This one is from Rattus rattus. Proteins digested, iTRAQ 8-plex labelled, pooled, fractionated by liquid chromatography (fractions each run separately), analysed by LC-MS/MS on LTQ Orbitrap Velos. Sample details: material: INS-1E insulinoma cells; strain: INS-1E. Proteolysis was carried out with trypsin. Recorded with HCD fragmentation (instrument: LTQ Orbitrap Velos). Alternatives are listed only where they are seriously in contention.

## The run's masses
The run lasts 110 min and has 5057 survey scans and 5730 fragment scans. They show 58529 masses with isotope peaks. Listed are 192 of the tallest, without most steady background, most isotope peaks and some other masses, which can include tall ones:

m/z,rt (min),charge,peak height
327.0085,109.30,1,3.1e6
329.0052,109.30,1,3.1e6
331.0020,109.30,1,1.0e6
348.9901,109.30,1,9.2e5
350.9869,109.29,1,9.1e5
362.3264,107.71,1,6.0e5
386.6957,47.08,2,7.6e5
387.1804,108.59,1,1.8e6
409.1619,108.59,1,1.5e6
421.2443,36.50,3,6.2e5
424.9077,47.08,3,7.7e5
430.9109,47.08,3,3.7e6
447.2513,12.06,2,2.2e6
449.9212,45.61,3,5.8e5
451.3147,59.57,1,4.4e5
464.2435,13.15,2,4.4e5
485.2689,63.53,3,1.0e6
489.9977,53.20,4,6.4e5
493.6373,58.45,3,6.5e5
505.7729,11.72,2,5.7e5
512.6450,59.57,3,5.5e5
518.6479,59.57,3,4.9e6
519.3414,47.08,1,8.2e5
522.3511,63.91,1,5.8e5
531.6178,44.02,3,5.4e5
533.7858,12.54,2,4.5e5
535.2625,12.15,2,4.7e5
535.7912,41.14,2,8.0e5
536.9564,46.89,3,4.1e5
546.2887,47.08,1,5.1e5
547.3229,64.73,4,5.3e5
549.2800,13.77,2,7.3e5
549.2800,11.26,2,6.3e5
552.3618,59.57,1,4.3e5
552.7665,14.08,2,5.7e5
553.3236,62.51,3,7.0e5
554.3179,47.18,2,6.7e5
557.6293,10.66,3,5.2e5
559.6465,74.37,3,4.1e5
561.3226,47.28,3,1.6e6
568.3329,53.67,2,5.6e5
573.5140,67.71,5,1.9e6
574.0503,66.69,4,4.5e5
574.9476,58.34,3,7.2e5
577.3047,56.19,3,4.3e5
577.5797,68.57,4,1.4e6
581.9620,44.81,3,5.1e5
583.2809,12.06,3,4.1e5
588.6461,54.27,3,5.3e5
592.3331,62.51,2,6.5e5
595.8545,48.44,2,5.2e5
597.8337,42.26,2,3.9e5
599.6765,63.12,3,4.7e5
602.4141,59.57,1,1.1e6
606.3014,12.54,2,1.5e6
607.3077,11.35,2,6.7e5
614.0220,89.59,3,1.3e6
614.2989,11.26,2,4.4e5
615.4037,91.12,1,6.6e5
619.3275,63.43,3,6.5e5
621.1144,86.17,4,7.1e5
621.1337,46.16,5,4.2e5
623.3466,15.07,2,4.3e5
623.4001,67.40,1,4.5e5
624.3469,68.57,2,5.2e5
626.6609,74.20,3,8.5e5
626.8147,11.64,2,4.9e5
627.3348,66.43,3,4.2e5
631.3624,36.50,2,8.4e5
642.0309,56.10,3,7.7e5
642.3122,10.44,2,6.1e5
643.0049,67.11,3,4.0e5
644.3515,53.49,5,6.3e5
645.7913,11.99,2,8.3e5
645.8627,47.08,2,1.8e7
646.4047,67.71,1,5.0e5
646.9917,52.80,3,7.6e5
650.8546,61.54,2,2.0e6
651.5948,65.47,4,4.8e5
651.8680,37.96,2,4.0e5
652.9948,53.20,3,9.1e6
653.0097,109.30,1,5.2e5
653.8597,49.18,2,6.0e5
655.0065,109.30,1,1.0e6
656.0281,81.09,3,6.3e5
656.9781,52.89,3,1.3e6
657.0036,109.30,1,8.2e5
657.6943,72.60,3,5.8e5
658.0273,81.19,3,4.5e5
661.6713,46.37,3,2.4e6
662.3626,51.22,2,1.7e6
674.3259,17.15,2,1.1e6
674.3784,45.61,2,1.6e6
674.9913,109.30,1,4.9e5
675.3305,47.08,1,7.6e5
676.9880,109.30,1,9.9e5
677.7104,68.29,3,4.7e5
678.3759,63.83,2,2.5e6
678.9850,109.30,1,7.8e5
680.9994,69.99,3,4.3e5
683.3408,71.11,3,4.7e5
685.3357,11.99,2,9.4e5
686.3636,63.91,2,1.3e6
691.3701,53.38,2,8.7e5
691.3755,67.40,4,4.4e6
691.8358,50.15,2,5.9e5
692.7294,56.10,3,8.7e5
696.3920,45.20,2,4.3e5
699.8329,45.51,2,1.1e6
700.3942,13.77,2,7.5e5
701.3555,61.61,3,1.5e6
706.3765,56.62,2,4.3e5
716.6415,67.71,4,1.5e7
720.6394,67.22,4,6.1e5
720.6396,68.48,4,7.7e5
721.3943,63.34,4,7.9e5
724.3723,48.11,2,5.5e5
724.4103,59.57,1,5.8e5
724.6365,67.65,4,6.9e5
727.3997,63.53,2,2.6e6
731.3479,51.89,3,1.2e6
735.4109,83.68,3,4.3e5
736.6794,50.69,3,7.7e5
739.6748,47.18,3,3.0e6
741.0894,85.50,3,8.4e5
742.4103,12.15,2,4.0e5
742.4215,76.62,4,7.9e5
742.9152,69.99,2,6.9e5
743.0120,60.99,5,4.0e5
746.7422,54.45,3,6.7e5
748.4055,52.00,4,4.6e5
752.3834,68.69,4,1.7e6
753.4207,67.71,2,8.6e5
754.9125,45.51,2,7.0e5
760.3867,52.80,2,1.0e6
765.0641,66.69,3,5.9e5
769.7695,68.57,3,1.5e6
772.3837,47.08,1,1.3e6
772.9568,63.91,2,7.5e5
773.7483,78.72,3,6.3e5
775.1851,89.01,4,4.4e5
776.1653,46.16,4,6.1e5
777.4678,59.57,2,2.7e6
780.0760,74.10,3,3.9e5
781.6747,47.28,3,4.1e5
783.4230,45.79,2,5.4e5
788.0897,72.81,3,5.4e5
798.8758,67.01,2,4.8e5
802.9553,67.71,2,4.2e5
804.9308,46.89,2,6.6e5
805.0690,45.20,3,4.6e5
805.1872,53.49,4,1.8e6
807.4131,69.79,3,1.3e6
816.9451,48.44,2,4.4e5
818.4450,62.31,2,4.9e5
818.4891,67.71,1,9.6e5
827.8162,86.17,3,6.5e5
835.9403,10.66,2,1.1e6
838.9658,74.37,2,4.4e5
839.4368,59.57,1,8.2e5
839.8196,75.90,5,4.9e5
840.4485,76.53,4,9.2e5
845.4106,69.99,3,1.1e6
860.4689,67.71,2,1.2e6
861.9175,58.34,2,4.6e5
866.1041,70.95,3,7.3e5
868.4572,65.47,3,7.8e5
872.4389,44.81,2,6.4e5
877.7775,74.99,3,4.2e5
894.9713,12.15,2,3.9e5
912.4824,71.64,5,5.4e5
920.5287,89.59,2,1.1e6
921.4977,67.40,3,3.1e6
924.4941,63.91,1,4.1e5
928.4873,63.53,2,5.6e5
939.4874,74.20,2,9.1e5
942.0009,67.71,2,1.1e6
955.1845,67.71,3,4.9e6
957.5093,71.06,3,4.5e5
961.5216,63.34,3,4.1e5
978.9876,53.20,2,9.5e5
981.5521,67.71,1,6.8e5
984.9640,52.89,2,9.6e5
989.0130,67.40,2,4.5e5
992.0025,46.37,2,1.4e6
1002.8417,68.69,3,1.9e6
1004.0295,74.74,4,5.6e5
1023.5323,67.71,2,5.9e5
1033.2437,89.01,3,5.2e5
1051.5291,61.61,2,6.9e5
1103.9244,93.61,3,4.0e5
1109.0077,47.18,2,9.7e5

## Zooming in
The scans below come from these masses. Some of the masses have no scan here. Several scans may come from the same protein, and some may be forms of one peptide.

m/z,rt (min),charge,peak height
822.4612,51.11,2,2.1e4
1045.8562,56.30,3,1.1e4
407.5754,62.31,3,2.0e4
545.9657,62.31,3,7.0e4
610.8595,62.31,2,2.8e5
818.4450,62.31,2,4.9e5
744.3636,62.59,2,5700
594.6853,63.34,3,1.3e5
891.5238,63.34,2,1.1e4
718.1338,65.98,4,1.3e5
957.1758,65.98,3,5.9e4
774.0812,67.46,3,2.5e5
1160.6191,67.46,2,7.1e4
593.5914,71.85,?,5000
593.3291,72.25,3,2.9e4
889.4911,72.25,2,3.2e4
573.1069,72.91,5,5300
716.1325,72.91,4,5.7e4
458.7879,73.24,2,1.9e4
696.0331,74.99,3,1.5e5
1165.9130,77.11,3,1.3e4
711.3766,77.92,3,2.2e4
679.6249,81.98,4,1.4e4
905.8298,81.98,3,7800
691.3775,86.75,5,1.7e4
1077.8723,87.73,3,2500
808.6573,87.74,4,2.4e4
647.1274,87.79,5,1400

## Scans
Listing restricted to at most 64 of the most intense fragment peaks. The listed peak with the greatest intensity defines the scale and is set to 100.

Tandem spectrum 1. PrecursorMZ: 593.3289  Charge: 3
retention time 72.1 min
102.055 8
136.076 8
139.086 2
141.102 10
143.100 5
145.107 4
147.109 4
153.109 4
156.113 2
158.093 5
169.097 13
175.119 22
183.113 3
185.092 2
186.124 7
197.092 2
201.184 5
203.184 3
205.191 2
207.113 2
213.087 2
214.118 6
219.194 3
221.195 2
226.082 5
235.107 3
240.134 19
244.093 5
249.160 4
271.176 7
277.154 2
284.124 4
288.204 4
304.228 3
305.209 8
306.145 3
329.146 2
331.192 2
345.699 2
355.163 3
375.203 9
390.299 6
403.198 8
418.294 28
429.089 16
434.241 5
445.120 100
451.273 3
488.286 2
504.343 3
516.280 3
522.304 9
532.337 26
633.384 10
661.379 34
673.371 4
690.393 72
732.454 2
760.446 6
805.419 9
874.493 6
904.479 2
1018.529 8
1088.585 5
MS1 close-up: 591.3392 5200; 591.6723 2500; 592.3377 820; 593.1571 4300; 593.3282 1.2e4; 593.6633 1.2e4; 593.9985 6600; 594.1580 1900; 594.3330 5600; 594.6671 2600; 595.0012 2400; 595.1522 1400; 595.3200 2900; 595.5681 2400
Matches:
- [iTRAQ8plex]-INEVNVDPAAYLR (very strong)
Annotated peaks: 102.055 -> immonium E, 136.076 -> immonium Y, 141.102 -> internal PA-CO, 158.093 -> y1-NH3, 169.097 -> internal PA, 175.119 -> y1, 185.092 -> internal DP-CO, 186.124 -> internal VN-CO, 207.113 -> internal AY-CO, 213.087 -> internal DP, 214.118 -> internal VN, 226.082 -> internal NE-H2O, 235.107 -> internal AY, 240.134 -> internal PAA, 244.093 -> internal NE, 249.160 -> internal YL-CO, 271.176 -> y2-NH3, 277.154 -> internal YL, 284.124 -> internal DPA, 288.204 -> y2, 305.209 -> whole tag, 306.145 -> internal AAY, 329.146 -> internal NVD, 345.699 -> y6^2, 355.163 -> internal DPAA, 390.299 -> a1, 403.198 -> internal PAAY, 418.294 -> b1, 434.241 -> y3-NH3, 451.273 -> y3, 504.343 -> a2, 516.280 -> internal PAAYL, 522.304 -> y4, 532.337 -> b2, 633.384 -> a3, 661.379 -> b3, 673.371 -> y6-NH3, 690.393 -> y6, 732.454 -> a4, 760.446 -> b4, 805.419 -> y7, 874.493 -> b5, 904.479 -> y8, 1018.529 -> y9, 1088.585 -> b7

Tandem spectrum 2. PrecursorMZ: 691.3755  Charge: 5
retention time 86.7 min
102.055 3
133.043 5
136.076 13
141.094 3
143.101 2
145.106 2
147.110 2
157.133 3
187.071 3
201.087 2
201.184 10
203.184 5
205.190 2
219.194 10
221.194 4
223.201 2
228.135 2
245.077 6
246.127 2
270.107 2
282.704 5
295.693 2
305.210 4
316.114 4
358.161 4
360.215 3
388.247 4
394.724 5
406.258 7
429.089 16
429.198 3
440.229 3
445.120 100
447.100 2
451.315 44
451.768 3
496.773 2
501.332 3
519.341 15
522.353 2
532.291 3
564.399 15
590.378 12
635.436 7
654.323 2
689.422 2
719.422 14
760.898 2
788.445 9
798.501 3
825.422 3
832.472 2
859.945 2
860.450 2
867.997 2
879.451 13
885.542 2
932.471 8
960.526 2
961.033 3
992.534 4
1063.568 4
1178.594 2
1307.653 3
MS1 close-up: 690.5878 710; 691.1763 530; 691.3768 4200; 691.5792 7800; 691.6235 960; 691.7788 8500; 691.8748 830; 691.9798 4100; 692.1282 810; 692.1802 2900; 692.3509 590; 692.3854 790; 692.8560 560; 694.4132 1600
Matches:
- [iTRAQ8plex]-TIAEC[Carbamidomethyl]LADELINAAK[iTRAQ8plex]GSSN[Deamidated]SYAIK[iTRAQ8plex] (strong)
Annotated peaks: 102.055 -> immonium E, 133.043 -> immonium C(cam), 136.076 -> immonium Y, 282.704 -> y2^2, 305.210 -> whole tag, 316.114 -> internal ADE, 358.161 -> internal DEL, 406.258 -> b1, 429.198 -> internal LADE, 451.315 -> y1, 501.332 -> b2-H2O, 519.341 -> b2, 564.399 -> y2, 590.378 -> b3, 635.436 -> y3, 689.422 -> internal NAAK[iTRAQ8plex], 719.422 -> b4, 798.501 -> y4, 832.472 -> y10^2, 867.997 -> y11^2, 879.451 -> b5, 885.542 -> y5, 960.526 -> y13^2, 961.033 -> y13^2 M+1, 992.534 -> b6, 1063.568 -> b7, 1178.594 -> b8, 1307.653 -> b9

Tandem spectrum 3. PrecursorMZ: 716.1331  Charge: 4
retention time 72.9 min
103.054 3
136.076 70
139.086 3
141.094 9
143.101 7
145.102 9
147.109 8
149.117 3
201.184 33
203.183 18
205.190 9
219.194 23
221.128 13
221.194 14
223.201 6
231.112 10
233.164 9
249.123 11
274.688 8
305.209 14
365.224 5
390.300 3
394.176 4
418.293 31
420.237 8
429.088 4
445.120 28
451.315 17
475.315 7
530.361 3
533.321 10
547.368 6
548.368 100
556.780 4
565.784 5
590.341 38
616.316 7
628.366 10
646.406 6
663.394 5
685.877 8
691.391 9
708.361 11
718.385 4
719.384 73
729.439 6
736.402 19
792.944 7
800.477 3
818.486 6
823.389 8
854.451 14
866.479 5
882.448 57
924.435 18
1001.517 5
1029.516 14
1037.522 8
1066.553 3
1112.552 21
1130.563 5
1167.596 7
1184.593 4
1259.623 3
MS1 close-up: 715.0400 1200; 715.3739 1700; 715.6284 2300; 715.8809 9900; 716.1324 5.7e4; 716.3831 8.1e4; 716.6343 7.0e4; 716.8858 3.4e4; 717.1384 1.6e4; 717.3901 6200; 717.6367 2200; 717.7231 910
Matches:
- [iTRAQ8plex]-IGDEYFTFITDC[Carbamidomethyl]K[iTRAQ8plex]DPK[iTRAQ8plex] (very strong)
Annotated peaks: 136.076 -> immonium Y, 221.128 -> internal FT-CO, 231.112 -> internal FT-H2O, 249.123 -> internal FT, 274.688 -> y2^2, 305.209 -> whole tag, 390.300 -> a1, 418.293 -> b1, 451.315 -> y1, 475.315 -> b2, 530.361 -> y2-H2O, 548.368 -> y2, 590.341 -> b3, 628.366 -> y5^2, 663.394 -> y3, 685.877 -> y6^2, 691.391 -> a4, 708.361 -> internal DC[Carbamidomethyl]K[iTRAQ8plex], 719.384 -> b4, 736.402 -> y7^2, 792.944 -> y8^2, 823.389 -> internal DC[Carbamidomethyl]K[iTRAQ8plex]D, 854.451 -> a5, 866.479 -> y9^2, 882.448 -> b5, 1001.517 -> a6, 1029.516 -> b6, 1112.552 -> b7-H2O, 1130.563 -> b7, 1259.623 -> b8-H2O

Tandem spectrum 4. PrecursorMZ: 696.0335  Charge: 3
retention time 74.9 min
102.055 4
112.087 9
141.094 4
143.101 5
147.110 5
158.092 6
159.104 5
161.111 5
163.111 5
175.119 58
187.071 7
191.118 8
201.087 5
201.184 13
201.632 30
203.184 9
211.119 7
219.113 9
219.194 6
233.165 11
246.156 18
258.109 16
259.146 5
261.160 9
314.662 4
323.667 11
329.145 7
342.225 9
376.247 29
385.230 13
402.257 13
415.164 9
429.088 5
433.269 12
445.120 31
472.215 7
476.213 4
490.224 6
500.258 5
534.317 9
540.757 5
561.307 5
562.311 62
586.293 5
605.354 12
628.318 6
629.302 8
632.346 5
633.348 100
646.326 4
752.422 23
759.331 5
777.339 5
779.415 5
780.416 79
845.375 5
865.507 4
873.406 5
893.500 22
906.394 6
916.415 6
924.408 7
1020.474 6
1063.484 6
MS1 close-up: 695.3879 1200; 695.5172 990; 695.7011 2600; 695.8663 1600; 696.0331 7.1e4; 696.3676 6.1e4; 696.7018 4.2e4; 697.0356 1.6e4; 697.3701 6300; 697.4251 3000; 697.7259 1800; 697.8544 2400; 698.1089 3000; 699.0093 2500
Matches:
- [iTRAQ8plex]-AGEAFIIFATDEDARR (very strong)
Annotated peaks: 102.055 -> immonium E, 112.087 -> immonium R-NH3, 158.092 -> y1-NH3, 175.119 -> y1, 187.071 -> internal GE, 191.118 -> internal AF-CO, 201.087 -> internal EA, 201.632 -> y3^2, 219.113 -> internal AF, 233.165 -> internal FI-CO, 258.109 -> internal GEA, 259.146 -> y4^2, 261.160 -> internal FI, 314.662 -> y5-H2O^2, 323.667 -> y5^2, 376.247 -> b1, 385.230 -> y3-NH3, 402.257 -> y3, 433.269 -> b2, 472.215 -> internal EDAR, 500.258 -> y4-NH3, 534.317 -> a3, 540.757 -> y9^2, 562.311 -> b3, 605.354 -> a4, 628.318 -> y5-H2O, 629.302 -> y5-NH3, 633.348 -> b4, 646.326 -> y5, 752.422 -> a5, 780.416 -> b5, 845.375 -> y7-NH3, 865.507 -> a6, 893.500 -> b6, 916.415 -> y8-NH3, 1063.484 -> y9-NH3

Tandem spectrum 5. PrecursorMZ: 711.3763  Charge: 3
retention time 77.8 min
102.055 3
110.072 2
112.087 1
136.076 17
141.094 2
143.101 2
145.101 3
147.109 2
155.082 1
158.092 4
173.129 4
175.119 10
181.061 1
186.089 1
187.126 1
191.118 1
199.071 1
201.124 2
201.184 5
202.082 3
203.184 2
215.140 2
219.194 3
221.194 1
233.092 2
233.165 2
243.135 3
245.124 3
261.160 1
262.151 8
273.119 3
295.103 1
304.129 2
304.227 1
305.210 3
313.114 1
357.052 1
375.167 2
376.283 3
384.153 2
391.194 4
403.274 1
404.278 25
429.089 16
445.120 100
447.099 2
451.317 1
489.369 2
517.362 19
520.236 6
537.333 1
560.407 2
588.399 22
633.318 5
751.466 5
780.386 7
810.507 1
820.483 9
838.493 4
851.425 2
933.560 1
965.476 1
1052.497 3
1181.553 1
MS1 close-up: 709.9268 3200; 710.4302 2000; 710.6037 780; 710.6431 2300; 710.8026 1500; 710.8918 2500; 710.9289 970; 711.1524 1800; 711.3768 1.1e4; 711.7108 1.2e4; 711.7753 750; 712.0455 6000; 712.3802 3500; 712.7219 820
Matches:
- [iTRAQ8plex]-VLAYSIESNAFIEESR (very strong)
Annotated peaks: 102.055 -> immonium E, 112.087 -> immonium R-NH3, 136.076 -> immonium Y, 158.092 -> y1-NH3, 173.129 -> internal SI-CO, 175.119 -> y1, 186.089 -> internal NA, 201.124 -> internal SI, 202.082 -> internal SN, 215.140 -> internal IE-CO, 233.165 -> internal FI-CO, 243.135 -> internal IE, 245.124 -> y2-NH3, 261.160 -> internal FI, 262.151 -> y2, 273.119 -> internal SNA, 305.210 -> whole tag, 376.283 -> a1, 391.194 -> y3, 404.278 -> b1, 489.369 -> a2, 517.362 -> b2, 520.236 -> y4, 560.407 -> a3, 588.399 -> b3, 633.318 -> y5, 751.466 -> b4, 780.386 -> y6, 810.507 -> a5, 820.483 -> b5-H2O, 838.493 -> b5, 851.425 -> y7, 933.560 -> b6-H2O, 965.476 -> y8, 1052.497 -> y9, 1181.553 -> y10

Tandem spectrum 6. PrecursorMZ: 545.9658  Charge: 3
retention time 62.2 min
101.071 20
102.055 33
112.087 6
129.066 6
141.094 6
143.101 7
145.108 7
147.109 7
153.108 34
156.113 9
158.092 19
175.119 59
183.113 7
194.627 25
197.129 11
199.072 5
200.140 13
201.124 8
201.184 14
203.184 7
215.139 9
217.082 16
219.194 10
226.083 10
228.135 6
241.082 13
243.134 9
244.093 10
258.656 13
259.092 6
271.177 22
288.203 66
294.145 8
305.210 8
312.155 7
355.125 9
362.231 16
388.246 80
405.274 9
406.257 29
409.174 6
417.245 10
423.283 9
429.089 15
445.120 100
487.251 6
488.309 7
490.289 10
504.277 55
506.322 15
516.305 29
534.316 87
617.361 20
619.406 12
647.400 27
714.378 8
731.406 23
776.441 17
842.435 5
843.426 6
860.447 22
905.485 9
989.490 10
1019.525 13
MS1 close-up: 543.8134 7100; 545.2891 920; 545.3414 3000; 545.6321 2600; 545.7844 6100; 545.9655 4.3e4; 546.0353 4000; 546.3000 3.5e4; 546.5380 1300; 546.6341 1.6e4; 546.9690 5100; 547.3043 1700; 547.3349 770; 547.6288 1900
Matches:
- [iTRAQ8plex]-TQLEENISELR (very strong)
Annotated peaks: 101.071 -> immonium Q, 102.055 -> immonium E, 112.087 -> immonium R-NH3, 158.092 -> y1-NH3, 175.119 -> y1, 183.113 -> internal IS-H2O, 199.072 -> internal SE-H2O, 200.140 -> internal NI-CO, 201.124 -> internal IS, 215.139 -> internal LE-CO, 217.082 -> internal SE, 226.083 -> internal EN-H2O, 228.135 -> internal NI, 241.082 -> internal EE-H2O, 243.134 -> internal LE, 244.093 -> internal EN, 259.092 -> internal EE, 271.177 -> y2-NH3, 288.203 -> y2, 305.210 -> whole tag, 406.257 -> b1, 417.245 -> y3, 487.251 -> y4-NH3, 504.277 -> y4, 506.322 -> a2, 516.305 -> b2-H2O, 534.316 -> b2, 617.361 -> y5, 619.406 -> a3, 647.400 -> b3, 714.378 -> y6-NH3, 731.406 -> y6, 776.441 -> b4, 842.435 -> y7-H2O, 843.426 -> y7-NH3, 860.447 -> y7, 905.485 -> b5, 989.490 -> y8, 1019.525 -> b6

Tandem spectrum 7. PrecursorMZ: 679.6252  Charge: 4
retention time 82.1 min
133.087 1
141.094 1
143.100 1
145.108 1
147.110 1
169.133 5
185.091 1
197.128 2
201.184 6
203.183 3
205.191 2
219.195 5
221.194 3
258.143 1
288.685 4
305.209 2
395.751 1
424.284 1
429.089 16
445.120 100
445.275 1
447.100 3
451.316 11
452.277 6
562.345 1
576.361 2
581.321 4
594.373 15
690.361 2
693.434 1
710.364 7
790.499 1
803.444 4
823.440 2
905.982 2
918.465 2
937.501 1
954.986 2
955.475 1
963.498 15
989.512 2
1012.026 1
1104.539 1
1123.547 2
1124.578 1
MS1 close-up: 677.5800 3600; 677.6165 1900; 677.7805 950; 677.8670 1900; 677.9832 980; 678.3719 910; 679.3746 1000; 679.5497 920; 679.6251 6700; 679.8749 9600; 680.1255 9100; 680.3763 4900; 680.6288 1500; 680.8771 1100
Matches:
- [iTRAQ8plex]-FEELNADLFRGTLEPVEK[iTRAQ8plex] (strong)
Annotated peaks: 305.209 -> whole tag, 424.284 -> a1, 451.316 -> y1, 452.277 -> b1, 562.345 -> y2-H2O, 581.321 -> b2, 710.364 -> b3, 823.440 -> b4, 905.982 -> b13^2, 937.501 -> b5, 1123.547 -> b7, 1124.578 -> b17-NH3^2

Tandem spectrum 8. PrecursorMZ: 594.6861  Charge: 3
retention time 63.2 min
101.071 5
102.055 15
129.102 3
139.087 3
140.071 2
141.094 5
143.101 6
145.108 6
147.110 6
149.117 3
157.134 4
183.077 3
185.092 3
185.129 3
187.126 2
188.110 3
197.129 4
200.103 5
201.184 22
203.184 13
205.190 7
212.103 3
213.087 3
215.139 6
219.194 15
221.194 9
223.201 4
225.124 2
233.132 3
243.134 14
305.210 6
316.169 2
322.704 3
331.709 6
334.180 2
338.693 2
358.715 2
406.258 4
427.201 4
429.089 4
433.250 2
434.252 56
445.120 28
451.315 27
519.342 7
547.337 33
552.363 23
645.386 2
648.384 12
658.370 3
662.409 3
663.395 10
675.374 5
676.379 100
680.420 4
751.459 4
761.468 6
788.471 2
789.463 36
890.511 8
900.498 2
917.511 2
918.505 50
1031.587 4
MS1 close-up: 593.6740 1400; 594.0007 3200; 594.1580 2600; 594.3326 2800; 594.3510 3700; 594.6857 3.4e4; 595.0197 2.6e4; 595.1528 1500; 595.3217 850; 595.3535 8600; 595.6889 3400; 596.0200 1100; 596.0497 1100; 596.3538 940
Matches:
- [iTRAQ8plex]-ELELELAQTK[iTRAQ8plex] (very strong)
Annotated peaks: 101.071 -> immonium Q, 102.055 -> immonium E, 157.134 -> internal LA-CO, 185.129 -> internal LA, 200.103 -> internal AQ, 215.139 -> internal LE-CO, 225.124 -> internal LE-H2O, 243.134 -> internal LE, 305.210 -> whole tag, 331.709 -> y3-H2O^2, 406.258 -> a1, 434.252 -> b1, 451.315 -> y1, 519.342 -> a2, 547.337 -> b2, 552.363 -> y2, 648.384 -> a3, 658.370 -> b3-H2O, 662.409 -> y3-H2O, 663.395 -> y3-NH3, 676.379 -> b3, 680.420 -> y3, 751.459 -> y4, 761.468 -> a4, 789.463 -> b4, 890.511 -> a5, 900.498 -> b5-H2O, 918.505 -> b5, 1031.587 -> b6

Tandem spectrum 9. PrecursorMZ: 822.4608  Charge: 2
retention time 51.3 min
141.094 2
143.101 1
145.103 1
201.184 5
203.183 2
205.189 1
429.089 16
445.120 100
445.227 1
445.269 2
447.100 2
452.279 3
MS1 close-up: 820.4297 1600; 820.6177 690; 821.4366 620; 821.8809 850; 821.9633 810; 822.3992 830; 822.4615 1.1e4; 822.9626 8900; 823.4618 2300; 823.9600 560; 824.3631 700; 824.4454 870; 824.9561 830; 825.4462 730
Matches: none found

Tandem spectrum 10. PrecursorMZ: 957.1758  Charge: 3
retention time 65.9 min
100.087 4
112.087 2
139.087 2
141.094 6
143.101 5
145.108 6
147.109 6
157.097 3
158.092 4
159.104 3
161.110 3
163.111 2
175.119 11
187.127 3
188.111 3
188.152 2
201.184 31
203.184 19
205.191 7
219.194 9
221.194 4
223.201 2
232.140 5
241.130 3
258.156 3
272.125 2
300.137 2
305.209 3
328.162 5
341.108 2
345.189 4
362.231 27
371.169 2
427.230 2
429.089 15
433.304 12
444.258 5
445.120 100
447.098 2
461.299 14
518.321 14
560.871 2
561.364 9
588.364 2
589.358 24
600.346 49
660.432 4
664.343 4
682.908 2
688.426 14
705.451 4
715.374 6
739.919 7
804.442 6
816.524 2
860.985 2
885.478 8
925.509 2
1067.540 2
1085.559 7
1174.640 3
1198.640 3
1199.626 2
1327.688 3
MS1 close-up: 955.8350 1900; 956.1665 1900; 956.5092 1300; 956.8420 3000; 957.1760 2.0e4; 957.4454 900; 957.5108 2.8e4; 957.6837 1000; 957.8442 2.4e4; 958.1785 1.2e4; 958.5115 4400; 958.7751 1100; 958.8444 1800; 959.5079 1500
Matches:
- [iTRAQ8plex]-GVGAVK[iTRAQ8plex]ENDEIEAGIDGVVSM[Oxidation]R (very strong)
Annotated peaks: 112.087 -> immonium R-NH3, 158.092 -> y1-NH3, 175.119 -> y1, 258.156 -> y2-CH4SO, 272.125 -> internal DGV, 305.209 -> whole tag, 345.189 -> y3-CH4SO, 362.231 -> b1, 433.304 -> a2, 444.258 -> y4-CH4SO, 461.299 -> b2, 518.321 -> b3, 560.871 -> b6^2, 561.364 -> a4, 589.358 -> b4, 600.346 -> y6-CH4SO, 660.432 -> a5, 664.343 -> y6, 688.426 -> b5, 715.374 -> y7-CH4SO, 739.919 -> b9^2, 804.442 -> b10^2, 860.985 -> b11^2, 885.478 -> y9-CH4SO, 925.509 -> b12^2, 1085.559 -> y11-CH4SO, 1198.640 -> y12-CH4SO, 1199.626 -> y12-CH4SO M+1, 1327.688 -> y13-CH4SO

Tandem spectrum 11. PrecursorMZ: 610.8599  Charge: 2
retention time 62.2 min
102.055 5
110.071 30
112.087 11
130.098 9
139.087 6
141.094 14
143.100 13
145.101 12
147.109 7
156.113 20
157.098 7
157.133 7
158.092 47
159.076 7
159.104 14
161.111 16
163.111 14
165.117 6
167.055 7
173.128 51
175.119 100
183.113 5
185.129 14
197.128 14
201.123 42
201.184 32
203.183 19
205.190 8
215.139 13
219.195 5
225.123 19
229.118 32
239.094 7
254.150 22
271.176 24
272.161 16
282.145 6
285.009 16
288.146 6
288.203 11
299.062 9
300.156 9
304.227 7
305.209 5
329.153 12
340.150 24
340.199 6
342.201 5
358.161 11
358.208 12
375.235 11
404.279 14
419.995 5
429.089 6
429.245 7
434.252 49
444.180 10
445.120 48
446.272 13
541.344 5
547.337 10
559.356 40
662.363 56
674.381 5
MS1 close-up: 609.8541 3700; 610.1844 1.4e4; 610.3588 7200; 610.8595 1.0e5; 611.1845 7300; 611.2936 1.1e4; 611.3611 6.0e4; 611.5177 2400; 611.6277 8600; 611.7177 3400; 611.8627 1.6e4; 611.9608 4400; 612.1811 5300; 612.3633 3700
Matches:
- [iTRAQ8plex]-ELDLASLR (very strong)
Annotated peaks: 102.055 -> immonium E, 112.087 -> immonium R-NH3, 158.092 -> y1-NH3, 175.119 -> y1, 254.150 -> internal LAS-H2O, 271.176 -> y2-NH3, 272.161 -> internal LAS, 288.203 -> y2, 300.156 -> internal DLA, 305.209 -> whole tag, 342.201 -> internal LDL, 358.208 -> y3-NH3, 375.235 -> y3, 429.245 -> y4-NH3, 434.252 -> b1, 446.272 -> y4, 541.344 -> y5-H2O, 547.337 -> b2, 559.356 -> y5, 662.363 -> b3, 674.381 -> y6

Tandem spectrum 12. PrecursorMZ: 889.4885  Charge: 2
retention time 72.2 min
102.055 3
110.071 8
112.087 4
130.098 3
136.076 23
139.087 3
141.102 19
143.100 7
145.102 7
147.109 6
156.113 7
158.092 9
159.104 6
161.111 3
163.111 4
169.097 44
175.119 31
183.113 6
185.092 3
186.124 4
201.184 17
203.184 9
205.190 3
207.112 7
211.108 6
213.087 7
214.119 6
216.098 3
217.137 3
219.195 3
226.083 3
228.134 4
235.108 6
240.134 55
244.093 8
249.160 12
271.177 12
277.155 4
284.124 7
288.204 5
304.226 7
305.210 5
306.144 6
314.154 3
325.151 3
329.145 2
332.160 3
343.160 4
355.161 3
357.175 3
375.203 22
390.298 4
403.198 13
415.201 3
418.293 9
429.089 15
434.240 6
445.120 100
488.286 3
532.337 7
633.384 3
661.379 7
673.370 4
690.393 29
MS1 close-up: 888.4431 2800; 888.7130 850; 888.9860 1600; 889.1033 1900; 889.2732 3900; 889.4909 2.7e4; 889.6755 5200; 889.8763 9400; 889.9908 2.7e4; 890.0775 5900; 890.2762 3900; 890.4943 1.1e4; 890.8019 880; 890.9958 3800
Same neutral mass as scan 1, in a different charge state and at about the same time. The peaks in common include that scan's b1, b2, b3, y1, y2 and y6.
Matches:
- [iTRAQ8plex]-INEVNVDPAAYLR (very strong)
Annotated peaks: 102.055 -> immonium E, 112.087 -> immonium R-NH3, 136.076 -> immonium Y, 158.092 -> y1-NH3, 175.119 -> y1, 240.134 -> internal PAA, 271.177 -> y2-NH3, 284.124 -> internal DPA, 288.204 -> y2, 305.210 -> whole tag, 306.144 -> internal AAY, 325.151 -> internal NEV-H2O, 329.145 -> internal NVD, 343.160 -> internal NEV, 355.161 -> internal DPAA, 390.298 -> a1, 403.198 -> internal PAAY, 418.293 -> b1, 434.240 -> y3-NH3, 532.337 -> b2, 633.384 -> a3, 661.379 -> b3, 673.370 -> y6-NH3, 690.393 -> y6

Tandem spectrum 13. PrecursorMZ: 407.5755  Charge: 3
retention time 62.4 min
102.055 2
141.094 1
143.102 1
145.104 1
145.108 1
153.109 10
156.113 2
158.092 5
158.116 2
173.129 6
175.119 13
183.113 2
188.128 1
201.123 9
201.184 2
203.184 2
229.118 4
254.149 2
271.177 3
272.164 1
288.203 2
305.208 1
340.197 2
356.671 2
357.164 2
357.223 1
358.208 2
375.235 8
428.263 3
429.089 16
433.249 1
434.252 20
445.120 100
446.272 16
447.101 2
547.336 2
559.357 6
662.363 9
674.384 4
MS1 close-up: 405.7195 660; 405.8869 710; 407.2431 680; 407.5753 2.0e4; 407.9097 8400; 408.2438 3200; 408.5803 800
Same neutral mass as scan 11, at another charge and at about the same time. The peaks in common include scan 11's b2, b3, y1, y2, y3, y4, y5 and y6.
Matches:
- [iTRAQ8plex]-ELDLASLR (very strong)
Annotated peaks: 102.055 -> immonium E, 158.092 -> y1-NH3, 175.119 -> y1, 254.149 -> internal LAS-H2O, 271.177 -> y2-NH3, 272.164 -> internal LAS, 288.203 -> y2, 305.208 -> whole tag, 357.223 -> y3-H2O, 358.208 -> y3-NH3, 375.235 -> y3, 428.263 -> y4-H2O, 434.252 -> b1, 446.272 -> y4, 547.336 -> b2, 559.357 -> y5, 662.363 -> b3, 674.384 -> y6

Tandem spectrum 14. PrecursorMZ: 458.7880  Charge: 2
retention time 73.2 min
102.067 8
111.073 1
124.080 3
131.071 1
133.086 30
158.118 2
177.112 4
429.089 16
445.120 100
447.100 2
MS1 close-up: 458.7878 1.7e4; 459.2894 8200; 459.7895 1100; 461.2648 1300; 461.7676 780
Matches: no peptide assigned

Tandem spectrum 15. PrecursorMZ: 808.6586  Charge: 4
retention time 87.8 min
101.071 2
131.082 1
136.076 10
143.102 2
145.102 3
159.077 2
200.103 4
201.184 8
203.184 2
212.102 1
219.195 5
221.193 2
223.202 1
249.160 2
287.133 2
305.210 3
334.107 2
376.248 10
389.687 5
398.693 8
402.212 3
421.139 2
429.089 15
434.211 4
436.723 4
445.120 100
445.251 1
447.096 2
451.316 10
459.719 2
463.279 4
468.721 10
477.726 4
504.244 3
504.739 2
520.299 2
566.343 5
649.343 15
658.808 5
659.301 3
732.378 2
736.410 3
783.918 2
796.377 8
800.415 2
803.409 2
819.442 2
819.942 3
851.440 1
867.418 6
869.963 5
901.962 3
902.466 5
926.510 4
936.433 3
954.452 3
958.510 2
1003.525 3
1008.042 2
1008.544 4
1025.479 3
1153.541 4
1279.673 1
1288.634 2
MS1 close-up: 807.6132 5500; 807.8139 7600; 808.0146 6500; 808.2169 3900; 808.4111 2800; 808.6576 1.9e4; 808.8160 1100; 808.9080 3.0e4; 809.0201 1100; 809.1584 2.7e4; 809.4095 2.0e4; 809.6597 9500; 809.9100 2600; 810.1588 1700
Matches:
- [iTRAQ8plex]-ASGEM[Oxidation]ASAQYITAALRDLFDSM[Oxidation]DK[iTRAQ8plex] (very strong)
Annotated peaks: 101.071 -> immonium Q, 136.076 -> immonium Y, 287.133 -> internal SAQ, 305.210 -> whole tag, 334.107 -> internal GEM[Oxidation], 376.248 -> b1, 421.139 -> internal SGEM[Oxidation], 451.316 -> y1, 463.279 -> b2, 520.299 -> b3, 566.343 -> y2, 649.343 -> b4, 732.378 -> b5-CH4SO, 736.410 -> y4-CH4SO, 796.377 -> b5, 800.415 -> y4, 803.409 -> b6-CH4SO, 819.442 -> y12-CH4SO^2, 819.942 -> y12-CH4SO^2 M+1, 851.440 -> y12^2, 867.418 -> b6, 869.963 -> y13-CH4SO^2, 901.962 -> y13^2, 902.466 -> y13^2 M+1, 926.510 -> y14-CH4SO^2, 936.433 -> b7-H2O, 954.452 -> b7, 958.510 -> y14^2, 1025.479 -> b8, 1153.541 -> b9

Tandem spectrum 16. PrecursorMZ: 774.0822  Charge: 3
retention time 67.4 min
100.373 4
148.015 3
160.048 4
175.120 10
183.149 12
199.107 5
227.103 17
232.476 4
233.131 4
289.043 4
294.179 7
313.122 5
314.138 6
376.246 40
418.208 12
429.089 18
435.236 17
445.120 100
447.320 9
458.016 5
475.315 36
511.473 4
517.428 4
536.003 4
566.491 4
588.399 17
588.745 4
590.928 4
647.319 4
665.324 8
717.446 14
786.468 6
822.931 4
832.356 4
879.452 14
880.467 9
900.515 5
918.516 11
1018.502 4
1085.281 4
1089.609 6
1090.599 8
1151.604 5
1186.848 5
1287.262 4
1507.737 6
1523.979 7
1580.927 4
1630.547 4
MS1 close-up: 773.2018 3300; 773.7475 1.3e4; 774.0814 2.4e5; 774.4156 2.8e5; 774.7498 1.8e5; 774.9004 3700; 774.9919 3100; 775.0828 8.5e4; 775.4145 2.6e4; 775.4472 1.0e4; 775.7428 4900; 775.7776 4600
Matches:
- [iTRAQ8plex]-AVLESNPESPITITEPYR (very strong)
Annotated peaks: 175.120 -> y1, 199.107 -> internal PE-CO, 227.103 -> internal PE, 314.138 -> internal PES, 376.246 -> b1, 418.208 -> y3-NH3, 435.236 -> y3, 447.320 -> a2, 475.315 -> b2, 588.399 -> b3, 647.319 -> y5-H2O, 665.324 -> y5, 717.446 -> b4, 786.468 -> b5-H2O, 879.452 -> y7, 880.467 -> y7 M+1, 900.515 -> b6-H2O, 918.516 -> b6, 1089.609 -> y9

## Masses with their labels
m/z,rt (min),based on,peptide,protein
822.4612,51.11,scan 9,unknown,-
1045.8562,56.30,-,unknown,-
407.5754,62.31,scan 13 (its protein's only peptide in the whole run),[iTRAQ8plex]-ELDLASLR,Rdh14 (rests on one peptide)
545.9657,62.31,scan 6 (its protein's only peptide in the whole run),[iTRAQ8plex]-TQLEENISELR,Apoo (rests on one peptide)
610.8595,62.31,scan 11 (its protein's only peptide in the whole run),[iTRAQ8plex]-ELDLASLR,Rdh14 (rests on one peptide)
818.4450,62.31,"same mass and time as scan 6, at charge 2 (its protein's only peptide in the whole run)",[iTRAQ8plex]-TQLEENISELR,Apoo (rests on one peptide)
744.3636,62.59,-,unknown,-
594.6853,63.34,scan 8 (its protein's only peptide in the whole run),[iTRAQ8plex]-ELELELAQTK[iTRAQ8plex],Rabgap1 (rests on one peptide)
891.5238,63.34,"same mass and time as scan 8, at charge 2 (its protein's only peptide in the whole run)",[iTRAQ8plex]-ELELELAQTK[iTRAQ8plex],Rabgap1 (rests on one peptide)
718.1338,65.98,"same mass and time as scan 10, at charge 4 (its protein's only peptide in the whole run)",[iTRAQ8plex]-GVGAVK[iTRAQ8plex]ENDEIEAGIDGVVSM[Oxidation]R,Fahd1 (rests on one peptide)
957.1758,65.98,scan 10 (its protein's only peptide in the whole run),[iTRAQ8plex]-GVGAVK[iTRAQ8plex]ENDEIEAGIDGVVSM[Oxidation]R,Fahd1 (rests on one peptide)
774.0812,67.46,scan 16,[iTRAQ8plex]-AVLESNPESPITITEPYR,Gemin5
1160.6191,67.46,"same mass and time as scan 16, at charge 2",[iTRAQ8plex]-AVLESNPESPITITEPYR,Gemin5
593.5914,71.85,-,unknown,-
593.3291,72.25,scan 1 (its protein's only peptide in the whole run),[iTRAQ8plex]-INEVNVDPAAYLR,Dsn1 (rests on one peptide)
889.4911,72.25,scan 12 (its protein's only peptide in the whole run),[iTRAQ8plex]-INEVNVDPAAYLR,Dsn1 (rests on one peptide)
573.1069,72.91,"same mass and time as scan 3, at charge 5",[iTRAQ8plex]-IGDEYFTFITDC[Carbamidomethyl]K[iTRAQ8plex]DPK[iTRAQ8plex],Cct3
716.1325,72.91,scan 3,[iTRAQ8plex]-IGDEYFTFITDC[Carbamidomethyl]K[iTRAQ8plex]DPK[iTRAQ8plex],Cct3
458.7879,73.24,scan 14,unknown,-
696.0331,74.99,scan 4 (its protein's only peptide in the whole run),[iTRAQ8plex]-AGEAFIIFATDEDARR,Rbm12b (rests on one peptide)
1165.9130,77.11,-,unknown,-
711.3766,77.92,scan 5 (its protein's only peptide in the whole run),[iTRAQ8plex]-VLAYSIESNAFIEESR,Samd4b (rests on one peptide)
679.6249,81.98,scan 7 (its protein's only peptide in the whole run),[iTRAQ8plex]-FEELNADLFRGTLEPVEK[iTRAQ8plex],Hspa2 (rests on one peptide)
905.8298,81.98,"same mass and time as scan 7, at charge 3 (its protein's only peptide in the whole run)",[iTRAQ8plex]-FEELNADLFRGTLEPVEK[iTRAQ8plex],Hspa2 (rests on one peptide)
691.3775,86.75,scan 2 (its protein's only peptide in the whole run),[iTRAQ8plex]-TIAEC[Carbamidomethyl]LADELINAAK[iTRAQ8plex]GSSN[Deamidated]SYAIK[iTRAQ8plex],Rps5 (rests on one peptide)
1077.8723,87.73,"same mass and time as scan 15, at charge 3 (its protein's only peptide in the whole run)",[iTRAQ8plex]-ASGEM[Oxidation]ASAQYITAALRDLFDSM[Oxidation]DK[iTRAQ8plex],Usp14 (rests on one peptide)
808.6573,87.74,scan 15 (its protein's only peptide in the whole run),[iTRAQ8plex]-ASGEM[Oxidation]ASAQYITAALRDLFDSM[Oxidation]DK[iTRAQ8plex],Usp14 (rests on one peptide)
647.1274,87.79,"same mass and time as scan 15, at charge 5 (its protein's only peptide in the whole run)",[iTRAQ8plex]-ASGEM[Oxidation]ASAQYITAALRDLFDSM[Oxidation]DK[iTRAQ8plex],Usp14 (rests on one peptide)